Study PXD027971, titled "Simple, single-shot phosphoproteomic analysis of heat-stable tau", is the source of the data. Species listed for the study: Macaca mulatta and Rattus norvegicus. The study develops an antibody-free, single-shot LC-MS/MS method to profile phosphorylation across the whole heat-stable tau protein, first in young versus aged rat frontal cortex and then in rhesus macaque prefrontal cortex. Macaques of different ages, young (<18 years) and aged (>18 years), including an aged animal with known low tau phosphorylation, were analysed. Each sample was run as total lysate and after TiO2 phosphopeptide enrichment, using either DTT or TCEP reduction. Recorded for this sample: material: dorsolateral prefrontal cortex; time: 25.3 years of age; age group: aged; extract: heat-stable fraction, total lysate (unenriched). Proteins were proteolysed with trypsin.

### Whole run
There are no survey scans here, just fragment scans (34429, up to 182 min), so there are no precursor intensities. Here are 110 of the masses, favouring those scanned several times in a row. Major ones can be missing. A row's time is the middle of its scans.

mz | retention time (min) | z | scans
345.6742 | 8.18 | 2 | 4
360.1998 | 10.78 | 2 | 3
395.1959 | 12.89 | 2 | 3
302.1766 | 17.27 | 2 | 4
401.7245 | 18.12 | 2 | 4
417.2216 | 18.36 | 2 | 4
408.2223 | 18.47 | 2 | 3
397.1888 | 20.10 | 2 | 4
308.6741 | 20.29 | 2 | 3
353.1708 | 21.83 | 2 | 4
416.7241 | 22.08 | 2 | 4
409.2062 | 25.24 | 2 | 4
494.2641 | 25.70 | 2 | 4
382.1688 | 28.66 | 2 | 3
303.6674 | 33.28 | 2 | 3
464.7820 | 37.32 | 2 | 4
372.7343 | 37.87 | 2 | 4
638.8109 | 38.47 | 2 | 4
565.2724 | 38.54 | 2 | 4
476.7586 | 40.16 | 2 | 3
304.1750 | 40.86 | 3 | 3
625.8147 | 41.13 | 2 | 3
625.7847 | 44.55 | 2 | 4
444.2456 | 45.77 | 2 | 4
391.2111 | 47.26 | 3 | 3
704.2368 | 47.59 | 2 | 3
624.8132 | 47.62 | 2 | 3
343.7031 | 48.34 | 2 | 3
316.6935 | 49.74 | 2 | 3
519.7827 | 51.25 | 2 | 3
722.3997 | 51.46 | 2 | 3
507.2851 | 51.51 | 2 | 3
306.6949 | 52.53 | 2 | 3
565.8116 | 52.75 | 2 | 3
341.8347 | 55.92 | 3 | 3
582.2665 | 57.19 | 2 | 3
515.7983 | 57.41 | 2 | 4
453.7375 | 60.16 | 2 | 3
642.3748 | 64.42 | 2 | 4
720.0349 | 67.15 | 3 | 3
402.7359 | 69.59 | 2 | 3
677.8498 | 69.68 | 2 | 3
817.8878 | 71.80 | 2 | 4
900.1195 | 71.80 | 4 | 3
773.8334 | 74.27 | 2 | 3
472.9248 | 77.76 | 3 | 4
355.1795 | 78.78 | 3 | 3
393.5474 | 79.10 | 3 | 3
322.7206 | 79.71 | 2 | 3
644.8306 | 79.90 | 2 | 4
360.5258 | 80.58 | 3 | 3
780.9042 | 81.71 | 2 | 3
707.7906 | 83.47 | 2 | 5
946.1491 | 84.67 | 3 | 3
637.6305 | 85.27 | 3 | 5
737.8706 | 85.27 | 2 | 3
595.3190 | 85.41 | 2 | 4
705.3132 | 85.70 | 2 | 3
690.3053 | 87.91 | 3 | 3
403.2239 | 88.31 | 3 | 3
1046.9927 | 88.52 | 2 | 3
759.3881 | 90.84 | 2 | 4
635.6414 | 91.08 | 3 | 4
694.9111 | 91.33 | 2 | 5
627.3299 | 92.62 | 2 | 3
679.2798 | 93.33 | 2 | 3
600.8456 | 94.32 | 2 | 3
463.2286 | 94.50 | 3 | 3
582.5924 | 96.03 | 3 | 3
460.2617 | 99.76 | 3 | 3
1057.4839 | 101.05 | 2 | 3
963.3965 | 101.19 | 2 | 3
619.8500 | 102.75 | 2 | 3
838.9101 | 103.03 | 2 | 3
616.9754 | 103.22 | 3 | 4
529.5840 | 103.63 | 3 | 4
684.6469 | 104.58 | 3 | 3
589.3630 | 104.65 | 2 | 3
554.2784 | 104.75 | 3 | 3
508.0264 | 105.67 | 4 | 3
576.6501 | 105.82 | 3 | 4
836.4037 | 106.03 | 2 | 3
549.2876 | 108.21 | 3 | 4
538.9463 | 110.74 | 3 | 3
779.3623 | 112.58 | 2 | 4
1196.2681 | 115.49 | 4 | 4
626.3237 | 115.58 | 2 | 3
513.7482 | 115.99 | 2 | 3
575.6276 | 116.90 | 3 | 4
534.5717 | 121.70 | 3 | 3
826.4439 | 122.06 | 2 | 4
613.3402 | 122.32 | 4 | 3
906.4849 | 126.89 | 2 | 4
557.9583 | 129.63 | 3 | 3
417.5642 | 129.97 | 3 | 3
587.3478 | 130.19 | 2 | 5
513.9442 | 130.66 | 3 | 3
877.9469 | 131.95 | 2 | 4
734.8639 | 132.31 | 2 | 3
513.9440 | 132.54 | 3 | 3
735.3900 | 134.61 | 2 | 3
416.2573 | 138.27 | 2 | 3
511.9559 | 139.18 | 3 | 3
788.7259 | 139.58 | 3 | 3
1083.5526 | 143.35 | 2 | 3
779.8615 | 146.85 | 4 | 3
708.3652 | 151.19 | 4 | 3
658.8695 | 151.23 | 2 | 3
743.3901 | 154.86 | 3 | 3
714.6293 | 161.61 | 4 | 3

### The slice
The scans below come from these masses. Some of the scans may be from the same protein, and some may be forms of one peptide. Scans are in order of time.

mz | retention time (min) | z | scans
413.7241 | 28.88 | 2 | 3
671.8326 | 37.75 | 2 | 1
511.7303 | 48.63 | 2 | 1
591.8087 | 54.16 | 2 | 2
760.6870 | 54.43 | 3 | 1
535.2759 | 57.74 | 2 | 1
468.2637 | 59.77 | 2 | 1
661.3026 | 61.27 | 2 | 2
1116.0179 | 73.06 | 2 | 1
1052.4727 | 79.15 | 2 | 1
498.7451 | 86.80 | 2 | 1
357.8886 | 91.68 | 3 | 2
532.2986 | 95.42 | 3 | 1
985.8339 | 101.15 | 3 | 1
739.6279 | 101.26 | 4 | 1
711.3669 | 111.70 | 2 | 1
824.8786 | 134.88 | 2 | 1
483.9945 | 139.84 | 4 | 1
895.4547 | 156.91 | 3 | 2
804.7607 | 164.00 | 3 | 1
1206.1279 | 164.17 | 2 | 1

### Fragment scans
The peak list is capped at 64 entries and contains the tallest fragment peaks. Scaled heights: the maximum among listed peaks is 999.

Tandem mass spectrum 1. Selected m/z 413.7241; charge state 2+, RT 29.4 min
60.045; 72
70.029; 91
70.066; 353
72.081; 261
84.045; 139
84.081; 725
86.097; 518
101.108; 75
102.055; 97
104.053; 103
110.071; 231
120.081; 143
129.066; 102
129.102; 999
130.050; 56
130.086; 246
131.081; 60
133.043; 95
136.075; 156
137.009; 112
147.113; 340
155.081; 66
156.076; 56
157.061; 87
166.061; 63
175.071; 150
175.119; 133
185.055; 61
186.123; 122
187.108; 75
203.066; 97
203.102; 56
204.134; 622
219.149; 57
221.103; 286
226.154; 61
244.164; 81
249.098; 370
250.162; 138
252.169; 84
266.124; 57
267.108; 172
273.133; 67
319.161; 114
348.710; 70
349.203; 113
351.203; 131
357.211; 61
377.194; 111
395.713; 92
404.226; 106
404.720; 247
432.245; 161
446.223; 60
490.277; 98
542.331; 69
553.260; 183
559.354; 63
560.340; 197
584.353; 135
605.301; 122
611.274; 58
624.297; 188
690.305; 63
Matched peaks: y1 = 147.113; y2 = 204.134; y3 = 319.161; y4 = 432.245; y5 = 560.340; y6 2+ = 349.203; b2 = 267.108; y1-H2O = 129.102; y1-NH3 = 130.086; y2-H2O = 186.123; y2-NH3 = 187.108; y5-H2O = 542.331; b2-H2O = 249.098; b3-H2O = 377.194; b4-H2O = 490.277; b5-H2O = 605.301; a1 = 102.055; prec-H2O 2+ = 404.720; int KLD = 357.211; imm E-H2O = 84.045; imm K-NH3 = 84.081; imm L/I = 86.097; imm K = 101.108; imm H = 110.071
Top candidate: EHKLDGK
Confidence in the match: 98%
Source protein: Heterogeneous nuclear ribonucleoprotein D-like (HNRNPDL, H9ESS0)

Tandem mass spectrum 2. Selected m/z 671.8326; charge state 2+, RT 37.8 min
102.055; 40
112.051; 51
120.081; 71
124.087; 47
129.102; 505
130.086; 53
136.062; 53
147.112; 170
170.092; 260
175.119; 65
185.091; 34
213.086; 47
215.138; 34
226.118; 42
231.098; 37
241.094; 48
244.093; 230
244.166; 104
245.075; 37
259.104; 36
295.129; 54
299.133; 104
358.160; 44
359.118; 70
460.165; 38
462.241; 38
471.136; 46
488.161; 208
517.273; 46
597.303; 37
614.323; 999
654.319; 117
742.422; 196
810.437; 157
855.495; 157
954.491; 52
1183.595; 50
Matched peaks: y1 = 175.119; y5 = 517.273; y6 = 614.323; y7 = 742.422; y8 = 855.495; b2 = 244.093; b3 = 359.118; b4 = 488.161; y6-NH3 = 597.303; b4-NH3 = 471.136; a4 = 460.165; int DE = 245.075; int DEL = 358.160; imm E = 102.055
Top candidate: DQDELKPGPTSR
Confidence in the match: 99%
Source protein: a variant or close relative of Scaffold attachment factor B1 isoform 2 (H9FY80)

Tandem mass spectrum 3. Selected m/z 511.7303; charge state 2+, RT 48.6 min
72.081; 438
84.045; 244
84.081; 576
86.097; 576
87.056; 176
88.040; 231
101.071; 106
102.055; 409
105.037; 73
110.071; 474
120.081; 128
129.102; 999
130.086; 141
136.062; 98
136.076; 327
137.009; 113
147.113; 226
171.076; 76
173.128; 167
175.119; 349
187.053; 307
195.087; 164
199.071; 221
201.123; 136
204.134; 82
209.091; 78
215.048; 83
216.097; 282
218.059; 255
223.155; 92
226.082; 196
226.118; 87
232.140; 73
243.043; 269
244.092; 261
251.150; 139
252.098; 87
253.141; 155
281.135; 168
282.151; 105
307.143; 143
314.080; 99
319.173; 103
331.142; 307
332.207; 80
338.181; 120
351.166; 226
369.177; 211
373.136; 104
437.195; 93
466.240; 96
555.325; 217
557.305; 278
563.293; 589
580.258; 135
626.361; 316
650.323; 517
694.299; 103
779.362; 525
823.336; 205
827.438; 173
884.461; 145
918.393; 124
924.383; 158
Matched peaks: none
Top candidate: none found

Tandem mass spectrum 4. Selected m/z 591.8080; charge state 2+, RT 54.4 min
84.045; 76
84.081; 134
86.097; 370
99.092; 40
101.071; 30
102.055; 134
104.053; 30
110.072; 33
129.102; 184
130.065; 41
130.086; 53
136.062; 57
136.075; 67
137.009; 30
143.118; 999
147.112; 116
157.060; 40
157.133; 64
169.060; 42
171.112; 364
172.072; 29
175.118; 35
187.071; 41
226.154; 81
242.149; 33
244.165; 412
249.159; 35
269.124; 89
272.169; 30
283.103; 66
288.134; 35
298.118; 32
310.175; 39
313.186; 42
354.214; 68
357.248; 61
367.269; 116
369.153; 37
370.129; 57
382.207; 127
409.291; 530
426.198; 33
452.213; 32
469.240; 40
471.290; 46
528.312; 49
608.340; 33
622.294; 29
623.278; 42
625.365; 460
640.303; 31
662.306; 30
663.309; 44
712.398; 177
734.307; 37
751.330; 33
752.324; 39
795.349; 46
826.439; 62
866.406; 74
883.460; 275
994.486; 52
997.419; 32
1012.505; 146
Matched peaks: y1 = 147.112; y2 = 244.165; y3 = 357.248; y4 = 471.290; y5 = 528.312; y6 = 625.365; y6 2+ = 313.186; y7 = 712.398; y8 = 826.439; y9 = 883.460; y10 = 1012.505; b2 = 171.112; y1-H2O = 129.102; y1-NH3 = 130.086; y2-H2O = 226.154; y6-NH3 = 608.340; y10-H2O = 994.486; a2 = 143.118; int EG-H2O = 169.060; int GN = 172.072; int EG = 187.071; int PGN = 269.124; int PGNL = 382.207; imm E-H2O = 84.045; imm K-NH3 = 84.081; imm L/I = 86.097; imm E = 102.055
Top candidate: GIEGNSPGNLPK
Confidence in the match: 99%
Source protein: Zinc finger C2HC domain-containing protein 1A (ZC2HC1A, H9FV74)

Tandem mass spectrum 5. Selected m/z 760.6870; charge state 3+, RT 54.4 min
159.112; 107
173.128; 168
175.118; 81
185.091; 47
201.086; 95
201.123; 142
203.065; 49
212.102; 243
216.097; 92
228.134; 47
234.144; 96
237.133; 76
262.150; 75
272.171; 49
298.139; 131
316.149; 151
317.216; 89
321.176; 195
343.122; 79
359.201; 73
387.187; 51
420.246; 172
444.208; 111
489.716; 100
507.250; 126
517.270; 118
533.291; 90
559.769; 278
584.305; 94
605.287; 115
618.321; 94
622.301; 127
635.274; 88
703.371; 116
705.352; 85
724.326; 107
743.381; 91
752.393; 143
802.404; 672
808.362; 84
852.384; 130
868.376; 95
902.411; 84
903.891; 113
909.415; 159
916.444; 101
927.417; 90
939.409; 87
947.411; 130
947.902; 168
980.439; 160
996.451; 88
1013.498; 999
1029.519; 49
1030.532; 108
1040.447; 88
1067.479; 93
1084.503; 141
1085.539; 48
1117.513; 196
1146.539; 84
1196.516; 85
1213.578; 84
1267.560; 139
Matched peaks: y1 = 175.118; y2 = 272.171; y3 = 359.201; y5 = 517.270; y6 = 618.321; y7 = 705.352; y8 = 802.404; y9 = 916.444; y10 = 1013.498; y10 2+ = 507.250; y12 = 1213.578; b7 = 724.326; b8 = 852.384; b9 = 939.409; b11 = 1067.479; b12 = 1196.516; b13 = 1267.560; b6-H2O = 635.274; b10-H2O 2+ = 489.716; int PS = 185.091; int AE = 201.086; int PN = 212.102; int QS = 216.097; int EAP = 298.139; int PSTSA = 444.208
Top candidate: EHASIDAQSGAEAPNPSTSASPR
Confidence in the match: 99%
Source protein: NAD-dependent protein deacetylase (SIRT2, H9YXU3)
Further peaks fit a co-eluting peptide: LSDASAMDEDKHATADSDVSSK, 3+, precursor 760.66. Ions: b2 = 201.123; y2 = 234.144; b3 = 316.149; y3 = 321.176; b4 = 387.187; y4 = 420.246; y6 = 622.301; y8 = 808.362; y9 = 909.415; y11 = 1117.513

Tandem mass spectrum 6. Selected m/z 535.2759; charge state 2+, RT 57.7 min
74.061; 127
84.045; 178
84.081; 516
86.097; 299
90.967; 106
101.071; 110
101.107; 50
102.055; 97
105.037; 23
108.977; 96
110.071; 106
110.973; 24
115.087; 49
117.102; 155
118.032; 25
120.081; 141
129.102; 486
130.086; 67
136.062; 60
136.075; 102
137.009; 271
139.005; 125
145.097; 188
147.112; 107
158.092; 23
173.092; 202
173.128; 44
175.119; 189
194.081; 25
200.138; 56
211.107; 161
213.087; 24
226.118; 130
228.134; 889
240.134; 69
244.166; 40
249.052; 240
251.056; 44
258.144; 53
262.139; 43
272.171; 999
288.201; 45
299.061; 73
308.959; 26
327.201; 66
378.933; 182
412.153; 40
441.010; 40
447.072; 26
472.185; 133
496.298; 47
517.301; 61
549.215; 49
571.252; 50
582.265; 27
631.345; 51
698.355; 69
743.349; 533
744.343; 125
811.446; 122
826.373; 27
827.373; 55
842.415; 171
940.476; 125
Matched peaks: y1 = 175.119; y2 = 272.171; y6 = 743.349; y7 = 842.415; b2 = 228.134; b3 = 327.201; y1-NH3 = 158.092; b2-NH3 = 211.107; a2 = 200.138; int PMQD = 472.185; imm Q-NH3 = 84.045; imm Q = 101.071
Top candidate: VQVPMQDPR
Confidence in the match: 98%
Source protein: RRM domain-containing protein (EGK_20728, A0A8J8YSW5)

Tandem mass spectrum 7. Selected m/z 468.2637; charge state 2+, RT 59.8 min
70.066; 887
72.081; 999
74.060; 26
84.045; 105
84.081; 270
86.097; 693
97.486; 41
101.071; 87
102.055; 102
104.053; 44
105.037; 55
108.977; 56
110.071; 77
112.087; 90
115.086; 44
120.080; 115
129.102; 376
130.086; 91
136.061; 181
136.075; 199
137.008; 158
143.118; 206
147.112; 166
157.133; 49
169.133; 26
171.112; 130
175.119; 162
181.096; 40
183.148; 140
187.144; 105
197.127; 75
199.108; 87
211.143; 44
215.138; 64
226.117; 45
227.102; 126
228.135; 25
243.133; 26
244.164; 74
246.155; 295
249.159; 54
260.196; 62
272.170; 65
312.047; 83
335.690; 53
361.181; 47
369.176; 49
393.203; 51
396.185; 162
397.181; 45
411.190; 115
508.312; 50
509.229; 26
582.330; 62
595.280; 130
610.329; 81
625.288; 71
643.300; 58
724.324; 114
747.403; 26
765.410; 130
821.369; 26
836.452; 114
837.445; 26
Matched peaks: y1 = 147.112; y2 = 260.196; y4 = 508.312; y6 = 765.410; y7 = 836.452; b2 = 171.112; y1-H2O = 129.102; y1-NH3 = 130.086; y6-H2O = 747.403; b4-NH3 = 411.190; a2 = 143.118; imm V = 72.081; imm T = 74.060; imm E-H2O = 84.045; imm K-NH3 = 84.081; imm L/I = 86.097; imm Q = 101.071; imm E = 102.055; imm F = 120.080
Top candidate: VAEQTFIK
Confidence in the match: 99%
Source protein: SH3-containing GRB2-like protein 3-interacting protein 1 (SGIP1, F7HM60)

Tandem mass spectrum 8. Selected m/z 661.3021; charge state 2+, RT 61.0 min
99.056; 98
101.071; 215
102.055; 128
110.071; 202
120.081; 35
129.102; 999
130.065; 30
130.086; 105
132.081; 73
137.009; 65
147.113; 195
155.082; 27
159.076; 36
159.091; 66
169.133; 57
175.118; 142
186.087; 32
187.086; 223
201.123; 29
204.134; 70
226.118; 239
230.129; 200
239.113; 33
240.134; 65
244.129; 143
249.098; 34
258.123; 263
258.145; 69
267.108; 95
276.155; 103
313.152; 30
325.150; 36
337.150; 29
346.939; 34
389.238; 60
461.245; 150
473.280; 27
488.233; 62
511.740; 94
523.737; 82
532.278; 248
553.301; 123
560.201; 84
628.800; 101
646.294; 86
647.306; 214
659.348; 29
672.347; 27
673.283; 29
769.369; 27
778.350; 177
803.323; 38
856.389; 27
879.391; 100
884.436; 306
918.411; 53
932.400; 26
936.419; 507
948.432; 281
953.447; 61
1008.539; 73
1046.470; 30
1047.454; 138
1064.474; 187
Matched peaks: y1 = 175.118; y5 = 461.245; y6 = 532.278; y7 = 647.306; y8 = 778.350; y9 = 879.391; y10 = 936.419; y11 = 1064.474; b2 = 258.123; y10-H2O = 918.411; y11-H2O = 1046.470; y11-NH3 = 1047.454; y11-H2O 2+ = 523.737; a2 = 230.129; imm Q = 101.071; imm W = 159.091
Top candidate: AWQGTMDAGAASR
Confidence in the match: 99%
Source protein: a variant or close relative of Scaffold attachment factor B1 isoform 2 (H9FY80)

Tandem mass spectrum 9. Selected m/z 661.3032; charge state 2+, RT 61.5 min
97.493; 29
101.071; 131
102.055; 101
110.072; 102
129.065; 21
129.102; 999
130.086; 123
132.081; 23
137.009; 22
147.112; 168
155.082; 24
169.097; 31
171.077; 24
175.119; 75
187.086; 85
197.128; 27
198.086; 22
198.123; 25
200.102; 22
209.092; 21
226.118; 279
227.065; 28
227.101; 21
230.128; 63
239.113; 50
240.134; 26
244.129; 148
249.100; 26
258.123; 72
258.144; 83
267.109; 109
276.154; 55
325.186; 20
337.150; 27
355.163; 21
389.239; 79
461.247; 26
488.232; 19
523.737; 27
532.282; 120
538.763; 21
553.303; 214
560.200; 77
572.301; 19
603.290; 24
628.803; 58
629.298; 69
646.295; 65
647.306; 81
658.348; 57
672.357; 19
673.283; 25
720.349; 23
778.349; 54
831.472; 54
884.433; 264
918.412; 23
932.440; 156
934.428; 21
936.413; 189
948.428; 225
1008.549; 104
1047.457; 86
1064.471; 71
Same precursor as scan 8. Shared peaks include that scan's b2, y1, y5, y6, y7, y8, y10 and y11.
Matched peaks: y1 = 175.119; y5 = 461.247; y6 = 532.282; y7 = 647.306; y8 = 778.349; y10 = 936.413; y11 = 1064.471; b2 = 258.123; y7-H2O = 629.298; y10-H2O = 918.412; y11-NH3 = 1047.457; y11-H2O 2+ = 523.737; a2 = 230.128; imm Q = 101.071
Top candidate: AWQGTMDAGAASR
Confidence in the match: 99%
Source protein: a variant or close relative of Scaffold attachment factor B1 isoform 2 (H9FY80)

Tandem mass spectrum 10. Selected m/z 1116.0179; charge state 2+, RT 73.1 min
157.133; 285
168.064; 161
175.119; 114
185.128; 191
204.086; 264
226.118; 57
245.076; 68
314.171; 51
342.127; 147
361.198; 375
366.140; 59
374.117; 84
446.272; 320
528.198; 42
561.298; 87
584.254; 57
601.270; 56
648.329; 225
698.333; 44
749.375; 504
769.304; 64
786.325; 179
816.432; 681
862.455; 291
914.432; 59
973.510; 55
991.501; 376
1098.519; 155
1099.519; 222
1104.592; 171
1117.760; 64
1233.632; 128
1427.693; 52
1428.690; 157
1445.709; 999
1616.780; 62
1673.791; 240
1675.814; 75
Matched peaks: y4 = 446.272; y5 = 561.298; y6 = 648.329; y7 = 749.375; y8 = 862.455; y9 = 991.501; y10 = 1104.592; y11 = 1233.632; y13 = 1445.709; y15 = 1616.780; y16 = 1673.791; b2 = 185.128; b3 = 314.171; b8 = 786.325; y13-H2O = 1427.693; y13-NH3 = 1428.690; b8-NH3 = 769.304; a2 = 157.133; int ED = 245.076; int PDE = 342.127; int EDE = 374.117; int PDEIE = 584.254
Top candidate: AIEDEGGNPDEIEITSDGNKK
Confidence in the match: 99%
Source protein: Scaffold attachment factor B1 isoform 2 (H9FY80)

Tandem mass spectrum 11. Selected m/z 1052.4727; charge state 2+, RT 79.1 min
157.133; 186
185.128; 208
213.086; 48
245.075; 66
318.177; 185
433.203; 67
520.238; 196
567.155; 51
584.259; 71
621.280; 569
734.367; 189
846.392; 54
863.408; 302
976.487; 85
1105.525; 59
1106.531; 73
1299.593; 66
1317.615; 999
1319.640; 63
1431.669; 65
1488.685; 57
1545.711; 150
Matched peaks: y3 = 318.177; y4 = 433.203; y5 = 520.238; y6 = 621.280; y7 = 734.367; y8 = 863.408; y9 = 976.487; y10 = 1105.525; y12 = 1317.615; y13 = 1431.669; y14 = 1488.685; y15 = 1545.711; b2 = 185.128; y8-NH3 = 846.392; y12-H2O = 1299.593; a2 = 157.133; int PD = 213.086; int ED = 245.075; int PDEIE = 584.259; y10 iso1 = 1106.531
Top candidate: AIEDEGGNPDEIEITSDGNK with an M+1 precursor
Confidence in the match: 99%
Source protein: Scaffold attachment factor B1 isoform 2 (H9FY80)

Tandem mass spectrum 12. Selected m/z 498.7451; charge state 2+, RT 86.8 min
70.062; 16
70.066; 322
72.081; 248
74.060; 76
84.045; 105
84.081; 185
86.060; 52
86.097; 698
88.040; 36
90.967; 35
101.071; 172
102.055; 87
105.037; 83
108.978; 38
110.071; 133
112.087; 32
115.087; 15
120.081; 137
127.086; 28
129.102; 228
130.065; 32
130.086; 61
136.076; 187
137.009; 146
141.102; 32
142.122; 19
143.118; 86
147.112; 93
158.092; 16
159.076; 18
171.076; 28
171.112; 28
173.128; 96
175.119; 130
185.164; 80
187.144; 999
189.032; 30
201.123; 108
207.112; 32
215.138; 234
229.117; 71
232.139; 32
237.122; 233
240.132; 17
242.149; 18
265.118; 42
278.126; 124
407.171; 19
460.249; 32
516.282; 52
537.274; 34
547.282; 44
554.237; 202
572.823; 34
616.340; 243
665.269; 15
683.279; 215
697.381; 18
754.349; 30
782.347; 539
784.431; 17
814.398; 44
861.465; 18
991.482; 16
Matched peaks: y1 = 175.119; y2 = 278.126; y3 = 407.171; y4 = 554.237; y5 = 683.279; y6 = 782.347; b2 = 215.138; y1-NH3 = 158.092; y5-H2O = 665.269; a1 = 74.060; a2 = 187.144; int VE-CO = 201.123; int VE = 229.117; imm V = 72.081; imm E-H2O = 84.045; imm L/I = 86.097; imm E = 102.055; imm R-NH3 = 112.087; imm F = 120.081
Top candidate: TIVEFECR
Confidence in the match: 99%
Source protein: CXXC motif containing zinc binding protein (CZIB, F6SJD2)

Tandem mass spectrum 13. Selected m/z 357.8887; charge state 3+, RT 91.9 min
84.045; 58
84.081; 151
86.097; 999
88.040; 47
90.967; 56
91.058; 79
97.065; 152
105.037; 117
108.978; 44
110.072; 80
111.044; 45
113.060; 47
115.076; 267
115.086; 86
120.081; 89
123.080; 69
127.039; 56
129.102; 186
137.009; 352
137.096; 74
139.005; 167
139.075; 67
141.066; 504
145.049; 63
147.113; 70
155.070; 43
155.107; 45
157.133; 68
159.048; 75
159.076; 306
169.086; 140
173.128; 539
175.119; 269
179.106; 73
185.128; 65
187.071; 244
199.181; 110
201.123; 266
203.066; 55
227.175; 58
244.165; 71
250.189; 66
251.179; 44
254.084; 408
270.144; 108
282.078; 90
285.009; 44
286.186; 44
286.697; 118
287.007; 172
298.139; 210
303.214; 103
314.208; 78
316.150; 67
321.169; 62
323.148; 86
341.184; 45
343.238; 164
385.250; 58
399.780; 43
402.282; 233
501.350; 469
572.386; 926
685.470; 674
Matched peaks: y1 = 175.119; y2 = 303.214; y3 = 402.282; y4 = 501.350; y4 2+ = 251.179; y5 = 572.386; y5 2+ = 286.697; y6 = 685.470; y6 2+ = 343.238; y7 2+ = 399.780; b2 = 187.071; y2-NH3 = 286.186; a2 = 159.076; int LA-CO = 157.133; int SL-CO = 173.128; int LA = 185.128; int LL-CO = 199.181; int SL = 201.123; int DS = 203.066; int LL = 227.175; int DSL-H2O = 298.139; int SLL = 314.208; int DSL = 316.150; imm K-NH3 = 84.081; imm L/I = 86.097; imm D = 88.040
Top candidate: ADSLLAVVKR
Confidence in the match: 99%
Source protein: Scaffold attachment factor B1 isoform 2 (H9FY80)

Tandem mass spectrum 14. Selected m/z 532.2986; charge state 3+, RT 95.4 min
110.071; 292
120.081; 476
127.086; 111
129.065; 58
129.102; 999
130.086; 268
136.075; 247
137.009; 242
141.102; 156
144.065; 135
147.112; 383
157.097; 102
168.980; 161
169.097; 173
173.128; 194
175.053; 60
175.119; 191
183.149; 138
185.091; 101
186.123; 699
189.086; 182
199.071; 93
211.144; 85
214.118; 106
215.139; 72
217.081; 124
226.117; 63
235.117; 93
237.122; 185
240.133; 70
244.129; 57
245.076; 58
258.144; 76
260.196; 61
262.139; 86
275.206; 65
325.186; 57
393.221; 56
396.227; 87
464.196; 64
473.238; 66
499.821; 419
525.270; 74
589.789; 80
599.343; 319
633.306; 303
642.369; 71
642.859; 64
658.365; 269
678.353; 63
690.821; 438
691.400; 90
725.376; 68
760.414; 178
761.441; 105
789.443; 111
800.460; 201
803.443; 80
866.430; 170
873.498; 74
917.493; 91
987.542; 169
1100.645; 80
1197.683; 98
Matched peaks: y1 = 147.112; y2 = 275.206; y6 = 760.414; y7 = 873.498; y8 = 987.542; y9 = 1100.645; y10 = 1197.683; y10 2+ = 599.343; y11 2+ = 642.859; b2 = 214.118; y1-H2O = 129.102; y1-NH3 = 130.086; a2 = 186.123; int PLN = 325.186
Top candidate: NVPSPLNLEEVQKK
Confidence in the match: 99%
Source protein: SH3-containing GRB2-like protein 3-interacting protein 1 (SGIP1, F7HM60)

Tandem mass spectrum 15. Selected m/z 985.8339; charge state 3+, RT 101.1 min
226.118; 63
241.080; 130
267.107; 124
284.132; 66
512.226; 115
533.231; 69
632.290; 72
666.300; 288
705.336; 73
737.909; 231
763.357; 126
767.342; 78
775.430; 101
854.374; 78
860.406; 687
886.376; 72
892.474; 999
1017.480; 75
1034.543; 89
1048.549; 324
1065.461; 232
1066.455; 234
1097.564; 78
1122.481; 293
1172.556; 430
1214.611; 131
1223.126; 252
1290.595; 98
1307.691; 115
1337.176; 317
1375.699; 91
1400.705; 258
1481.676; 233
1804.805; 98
Matched peaks: y2 = 284.132; y4 = 512.226; y6 = 666.300; y7 = 763.357; y8 = 860.406; y11 = 1172.556; y14 = 1481.676; b14 2+ = 737.909; b17 2+ = 892.474; b20 2+ = 1048.549; b27 2+ = 1400.705; y2-NH3 = 267.107; int PQ = 226.118
Top candidate: RRATLGPTPTTPPQPPDPSQPPPGPMQH
Confidence in the match: 90%
Source protein: E3 ubiquitin-protein ligase PPP1R11 (PPP1R11, Q5TM51)

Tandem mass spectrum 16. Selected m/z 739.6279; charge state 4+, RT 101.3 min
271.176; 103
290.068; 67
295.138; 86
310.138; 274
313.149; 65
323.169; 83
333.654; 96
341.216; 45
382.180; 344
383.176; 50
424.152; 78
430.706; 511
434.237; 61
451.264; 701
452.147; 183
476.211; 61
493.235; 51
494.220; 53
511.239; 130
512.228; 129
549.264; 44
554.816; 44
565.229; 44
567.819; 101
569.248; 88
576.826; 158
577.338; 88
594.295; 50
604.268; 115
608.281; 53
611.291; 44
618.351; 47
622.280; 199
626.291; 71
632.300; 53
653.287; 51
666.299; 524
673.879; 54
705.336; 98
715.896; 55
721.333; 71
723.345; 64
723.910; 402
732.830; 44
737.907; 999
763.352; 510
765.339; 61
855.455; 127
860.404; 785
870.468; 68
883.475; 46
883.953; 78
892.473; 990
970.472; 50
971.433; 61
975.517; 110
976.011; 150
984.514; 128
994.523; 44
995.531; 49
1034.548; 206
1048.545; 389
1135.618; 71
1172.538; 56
The same neutral mass as scan 15, in a different charge state and at about the same time. The peaks in common include scan 15's b14 2+, b17 2+, b20 2+, y4, y6, y7, y8 and y11.
Matched peaks: y4 = 512.228; y5 = 569.248; y6 = 666.299; y6 2+ = 333.654; y7 = 763.352; y7 2+ = 382.180; y8 = 860.404; y8 2+ = 430.706; y11 = 1172.538; b11 2+ = 576.826; b13 2+ = 673.879; b14 2+ = 737.907; b17 2+ = 892.473; b19 2+ = 984.514; b20 2+ = 1048.545; y9-NH3 = 971.433; y14-NH3 2+ = 732.830; b11-NH3 = 1135.618; b11-H2O 2+ = 567.819; b17-H2O 2+ = 883.475; b17-NH3 2+ = 883.953; b19-H2O 2+ = 975.517; int PSQ-H2O = 295.138; int PPD = 310.138; int PSQ = 313.149; int PPQ = 323.169; int PGPM = 383.176; int PPDPS = 494.220; int PPGPMQ = 608.281; int PPDPSQ = 622.280; int PPQPPD = 632.300; b19-H2O 2+ iso1 = 976.011
Top candidate: RRATLGPTPTTPPQPPDPSQPPPGPMQH
Confidence in the match: 90%
Source protein: E3 ubiquitin-protein ligase PPP1R11 (PPP1R11, Q5TM51)

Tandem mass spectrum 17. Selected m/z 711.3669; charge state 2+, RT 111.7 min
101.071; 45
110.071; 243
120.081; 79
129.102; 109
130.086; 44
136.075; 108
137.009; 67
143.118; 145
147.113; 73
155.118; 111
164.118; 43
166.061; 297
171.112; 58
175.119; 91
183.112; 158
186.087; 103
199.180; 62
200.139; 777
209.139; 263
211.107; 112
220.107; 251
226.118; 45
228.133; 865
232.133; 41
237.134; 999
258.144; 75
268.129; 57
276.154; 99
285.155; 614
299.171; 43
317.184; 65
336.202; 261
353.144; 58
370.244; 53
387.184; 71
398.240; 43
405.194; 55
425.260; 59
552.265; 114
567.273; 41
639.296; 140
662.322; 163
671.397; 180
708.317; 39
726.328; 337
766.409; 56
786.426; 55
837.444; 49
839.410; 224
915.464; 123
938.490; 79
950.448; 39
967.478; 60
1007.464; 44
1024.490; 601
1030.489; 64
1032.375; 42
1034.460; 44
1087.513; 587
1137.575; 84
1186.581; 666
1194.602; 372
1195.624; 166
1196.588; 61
Matched peaks: y1 = 147.113; y2 = 276.154; y3 = 405.194; y4 = 552.265; y5 = 639.296; y6 = 726.328; y7 = 839.410; y8 = 967.478; y9 = 1024.490; y10 = 1137.575; y11 = 1194.602; b2 = 228.133; b3 = 285.155; b4 = 398.240; y1-H2O = 129.102; y1-NH3 = 130.086; y2-H2O = 258.144; y3-H2O = 387.184; y6-H2O = 708.317; y8-NH3 = 950.448; y9-NH3 = 1007.464; b2-NH3 = 211.107; b3-NH3 = 268.129; b8-NH3 = 766.409; a2 = 200.139; a4 = 370.244; int LG-CO = 143.118; int LG = 171.112; int GQ = 186.087; int IGQ = 299.171; imm Q = 101.071; imm F = 120.081
Top candidate: NLGIGQISSFEEK
Confidence in the match: 99%
Source protein: Malate dehydrogenase (MDH2, G7MNY8)

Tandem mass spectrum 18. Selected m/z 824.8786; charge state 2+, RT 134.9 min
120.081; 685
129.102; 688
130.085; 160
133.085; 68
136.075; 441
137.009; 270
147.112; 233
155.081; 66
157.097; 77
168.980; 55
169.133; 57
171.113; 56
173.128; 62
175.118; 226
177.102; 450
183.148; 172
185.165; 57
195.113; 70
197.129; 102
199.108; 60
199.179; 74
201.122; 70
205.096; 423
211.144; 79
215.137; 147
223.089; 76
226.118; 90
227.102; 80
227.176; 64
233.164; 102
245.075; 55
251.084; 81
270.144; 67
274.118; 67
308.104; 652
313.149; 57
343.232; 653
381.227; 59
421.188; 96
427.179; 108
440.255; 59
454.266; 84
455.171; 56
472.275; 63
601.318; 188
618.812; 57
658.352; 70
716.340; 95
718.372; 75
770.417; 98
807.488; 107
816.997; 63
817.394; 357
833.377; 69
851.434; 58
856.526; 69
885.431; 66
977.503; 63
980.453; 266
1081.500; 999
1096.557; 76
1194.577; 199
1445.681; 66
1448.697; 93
Matched peaks: y1 = 147.112; y3 = 343.232; y4 = 472.275; y5 = 601.318; y6 = 716.340; y7 = 817.394; y8 = 980.453; y9 = 1081.500; y10 = 1194.577; b2 = 308.104; b3 = 455.171; y1-H2O = 129.102; y1-NH3 = 130.085; y4-H2O = 454.266; a3 = 427.179; int PV-CO = 169.133; int PV = 197.129; int EP-CO = 199.108; int IT = 215.137; int EP = 227.102; int DE = 245.075; int C[Carbamidomethyl]FI = 421.188; imm F = 120.081; imm Y = 136.075
Top candidate: FC[Carbamidomethyl]FITYTDEEPVK
Confidence in the match: 99%
Source protein: Heterogeneous nuclear ribonucleoprotein D-like (HNRNPDL, H9ESS0)

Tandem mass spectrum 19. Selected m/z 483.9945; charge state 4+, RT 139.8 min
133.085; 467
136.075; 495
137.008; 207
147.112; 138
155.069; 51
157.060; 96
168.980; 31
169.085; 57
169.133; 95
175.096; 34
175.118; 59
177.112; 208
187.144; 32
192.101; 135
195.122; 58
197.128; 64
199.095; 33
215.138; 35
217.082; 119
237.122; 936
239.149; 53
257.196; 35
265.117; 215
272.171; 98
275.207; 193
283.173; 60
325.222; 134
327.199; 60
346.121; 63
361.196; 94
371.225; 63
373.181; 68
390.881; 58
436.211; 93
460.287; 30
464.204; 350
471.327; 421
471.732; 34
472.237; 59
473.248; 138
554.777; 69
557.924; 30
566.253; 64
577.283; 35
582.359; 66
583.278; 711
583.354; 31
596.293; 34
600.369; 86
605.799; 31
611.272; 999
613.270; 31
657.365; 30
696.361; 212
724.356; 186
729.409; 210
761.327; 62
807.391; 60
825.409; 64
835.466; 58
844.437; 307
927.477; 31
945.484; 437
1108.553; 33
Matched peaks: y1 = 147.112; y2 = 275.207; y4 = 471.327; y5 = 600.369; y6 = 729.409; y7 = 844.437; y8 = 945.484; y8 2+ = 473.248; y9 = 1108.553; y9 2+ = 554.777; b3 = 361.196; b4 = 464.204; b5 = 611.272; b6 = 724.356; b7 = 825.409; y2-H2O = 257.196; y5-H2O = 582.359; y8-H2O = 927.477; b7-H2O = 807.391; a4 = 436.211; a5 = 583.278; a6 = 696.361; int PV-CO = 169.133; int IT-CO = 187.144; int PV = 197.128; int IT = 215.138; int TD = 217.082; int TY-CO = 237.122; int TY = 265.117; int PVK = 325.222; int TDE = 346.121; imm Y = 136.075
Top candidate: RGFCFITYTDEEPVKK
Confidence in the match: 99%
Source protein: Heterogeneous nuclear ribonucleoprotein D-like (HNRNPDL, H9ESS0)

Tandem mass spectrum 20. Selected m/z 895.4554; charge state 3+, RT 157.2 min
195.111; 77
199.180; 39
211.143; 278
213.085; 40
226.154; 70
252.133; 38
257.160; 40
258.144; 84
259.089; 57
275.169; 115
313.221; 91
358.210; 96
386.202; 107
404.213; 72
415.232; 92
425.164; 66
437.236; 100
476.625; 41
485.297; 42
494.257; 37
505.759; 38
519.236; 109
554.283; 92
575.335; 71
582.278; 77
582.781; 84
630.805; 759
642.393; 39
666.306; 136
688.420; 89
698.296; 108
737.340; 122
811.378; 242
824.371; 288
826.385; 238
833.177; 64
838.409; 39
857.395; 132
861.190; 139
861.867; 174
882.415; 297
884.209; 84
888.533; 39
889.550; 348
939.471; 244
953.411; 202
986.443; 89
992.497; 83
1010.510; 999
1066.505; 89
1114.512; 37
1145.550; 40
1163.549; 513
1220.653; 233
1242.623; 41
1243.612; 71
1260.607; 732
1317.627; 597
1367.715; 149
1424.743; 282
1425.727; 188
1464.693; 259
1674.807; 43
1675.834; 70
Matched peaks: y2 = 275.169; y3 = 404.213; y4 = 519.236; y5 = 666.306; y6 = 737.340; y7 = 824.371; y8 = 953.411; y9 = 1066.505; y10 = 1163.549; y10 2+ = 582.278; y11 = 1260.607; y11 2+ = 630.805; y12 = 1317.627; y13 = 1464.693; y15 = 1674.807; b2 = 226.154; b8 = 826.385; b9 = 939.471; b10 = 1010.510; b10 2+ = 505.759; b11 2+ = 554.283; b12 = 1220.653; b13 = 1367.715; b14 = 1424.743; y2-H2O = 257.160; y2-NH3 = 258.144; y3-H2O = 386.202; y10-H2O = 1145.550; b10-H2O = 992.497; int PP = 195.111; int PL = 211.143; int PD = 213.085; int GPP = 252.133; int PLF = 358.210; int PLFG = 415.232; int PPDD = 425.164; int PPLE = 437.236; y10 2+ iso1 = 582.781
Top candidate: KPPDDTTALAPLFGPPLESAFDEQK
Confidence in the match: 99%
Source protein: SH3-containing GRB2-like protein 3-interacting protein 1 (SGIP1, F7HM60)

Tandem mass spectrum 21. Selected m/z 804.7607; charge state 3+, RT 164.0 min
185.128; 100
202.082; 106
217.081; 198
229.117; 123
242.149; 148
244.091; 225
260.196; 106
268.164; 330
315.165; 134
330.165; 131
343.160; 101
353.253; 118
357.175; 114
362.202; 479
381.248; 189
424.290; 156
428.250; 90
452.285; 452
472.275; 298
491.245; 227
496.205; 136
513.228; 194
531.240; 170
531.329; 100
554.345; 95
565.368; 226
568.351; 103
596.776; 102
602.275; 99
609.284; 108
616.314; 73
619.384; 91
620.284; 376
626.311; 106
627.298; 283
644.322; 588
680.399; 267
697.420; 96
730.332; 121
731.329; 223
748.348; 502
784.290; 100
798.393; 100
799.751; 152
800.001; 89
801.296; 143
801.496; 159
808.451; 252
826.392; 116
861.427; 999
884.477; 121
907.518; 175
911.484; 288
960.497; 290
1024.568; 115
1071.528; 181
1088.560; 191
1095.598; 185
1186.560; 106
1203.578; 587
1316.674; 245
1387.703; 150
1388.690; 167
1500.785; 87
Matched peaks: y3 = 362.202; y4 = 491.245; y5 = 620.284; y6 = 748.348; y7 = 861.427; y8 = 960.497; y9 = 1088.560; y10 = 1203.578; y11 = 1316.674; y12 = 1387.703; y13 = 1500.785; y16 2+ = 884.477; b2 = 217.081; b3 = 330.165; b5 = 531.240; b6 = 644.322; b8 = 798.393; b9 = 911.484; b10 = 1024.568; b11 = 1095.598; y5-H2O = 602.275; y6-H2O = 730.332; y6-NH3 = 731.329; y9-NH3 = 1071.528; y10-NH3 = 1186.560; b5-H2O = 513.228; b6-H2O = 626.311; b6-NH3 = 627.298; int LA = 185.128; int SN = 202.082; int DL = 229.117; int LQ = 242.149; int DQ = 244.091; int IPG = 268.164; int LSN = 315.165; int DQV = 343.160; int IDQ = 357.175; int IPGL = 381.248; int LSNI = 428.250; int PGLLA = 452.285; int PGLLAI = 565.368
Top candidate: TDLSNIPGLLAIDQVLQEESQK with an M+1 precursor
Confidence in the match: 99%
Source protein: WD repeat-containing protein 44 (WDR44, H9ZAC9)

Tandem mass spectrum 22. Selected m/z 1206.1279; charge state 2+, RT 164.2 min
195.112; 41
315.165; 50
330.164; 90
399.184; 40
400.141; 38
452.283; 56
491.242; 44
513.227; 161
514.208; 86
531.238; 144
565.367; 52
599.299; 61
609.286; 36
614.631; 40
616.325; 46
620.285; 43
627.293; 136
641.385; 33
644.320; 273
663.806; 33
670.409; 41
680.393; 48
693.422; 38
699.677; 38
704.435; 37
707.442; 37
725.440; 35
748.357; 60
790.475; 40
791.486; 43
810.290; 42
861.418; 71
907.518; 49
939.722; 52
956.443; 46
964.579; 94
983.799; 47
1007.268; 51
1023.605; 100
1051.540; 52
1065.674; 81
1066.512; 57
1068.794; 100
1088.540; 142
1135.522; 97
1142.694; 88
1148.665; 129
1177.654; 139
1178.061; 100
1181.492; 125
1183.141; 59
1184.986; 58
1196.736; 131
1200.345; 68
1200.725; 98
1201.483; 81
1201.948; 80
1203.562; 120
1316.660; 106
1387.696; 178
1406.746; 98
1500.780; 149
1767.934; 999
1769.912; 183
Matched peaks: y4 = 491.242; y5 = 620.285; y7 = 861.418; y9 = 1088.540; y11 = 1316.660; y12 = 1387.696; y13 = 1500.780; y16 = 1767.934; b3 = 330.164; b5 = 531.238; b6 = 644.320; b4-H2O = 399.184; b5-H2O = 513.227; b5-NH3 = 514.208; b6-NH3 = 627.293; a6 = 616.325; int LSN = 315.165; int PGLLA = 452.283; int PGLLAI = 565.367
Top candidate: TDLSNIPGLLAIDQVLQEESQK
Confidence in the match: 90%
Source protein: WD repeat-containing protein 44 (WDR44, H9ZAC9)

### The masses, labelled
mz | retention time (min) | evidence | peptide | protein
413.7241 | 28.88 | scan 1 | EHKLDGK | HNRNPDL
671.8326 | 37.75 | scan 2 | DQDELKPGPTSR | a variant or close relative of Scaffold attachment factor B1 isoform 2 (H9FY80)
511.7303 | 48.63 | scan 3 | unknown | -
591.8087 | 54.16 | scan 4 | GIEGNSPGNLPK | ZC2HC1A
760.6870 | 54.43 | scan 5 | EHASIDAQSGAEAPNPSTSASPR | SIRT2
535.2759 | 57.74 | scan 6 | VQVPMQDPR | RRM domain-containing protein (A0A8J8YSW5)
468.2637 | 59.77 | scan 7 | VAEQTFIK | SGIP1
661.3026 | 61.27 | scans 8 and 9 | AWQGTMDAGAASR | a variant or close relative of Scaffold attachment factor B1 isoform 2 (H9FY80)
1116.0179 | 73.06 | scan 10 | AIEDEGGNPDEIEITSDGNKK | Scaffold attachment factor B1 isoform 2 (H9FY80)
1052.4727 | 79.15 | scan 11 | AIEDEGGNPDEIEITSDGNK with an M+1 precursor | Scaffold attachment factor B1 isoform 2 (H9FY80)
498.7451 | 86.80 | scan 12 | TIVEFECR | CZIB
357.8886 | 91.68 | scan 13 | ADSLLAVVKR | Scaffold attachment factor B1 isoform 2 (H9FY80)
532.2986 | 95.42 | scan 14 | NVPSPLNLEEVQKK | SGIP1
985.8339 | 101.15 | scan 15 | RRATLGPTPTTPPQPPDPSQPPPGPMQH | PPP1R11
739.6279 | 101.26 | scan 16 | RRATLGPTPTTPPQPPDPSQPPPGPMQH | PPP1R11
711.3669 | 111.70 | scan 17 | NLGIGQISSFEEK | MDH2
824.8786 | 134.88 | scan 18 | FC[Carbamidomethyl]FITYTDEEPVK | HNRNPDL
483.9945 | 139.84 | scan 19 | RGFCFITYTDEEPVKK | HNRNPDL
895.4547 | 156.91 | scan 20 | KPPDDTTALAPLFGPPLESAFDEQK | SGIP1
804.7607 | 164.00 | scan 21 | TDLSNIPGLLAIDQVLQEESQK with an M+1 precursor | WDR44
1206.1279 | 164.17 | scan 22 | TDLSNIPGLLAIDQVLQEESQK | WDR44

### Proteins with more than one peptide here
- Scans 1, 18 and 19: 3 peptides of Heterogeneous nuclear ribonucleoprotein D-like (HNRNPDL, H9ESS0). These scans cover residues 210-216 and 274-289 of its 420 residues.
- Scans 2, 8, 9, 10, 11 and 13: 5 peptides of Scaffold attachment factor B1 isoform 2 (H9FY80) or of its close relatives.
- Scans 7, 14 and 20: 3 peptides of SH3-containing GRB2-like protein 3-interacting protein 1 (SGIP1, F7HM60). These scans cover residues 189-213 and 369-390 of its 828 residues.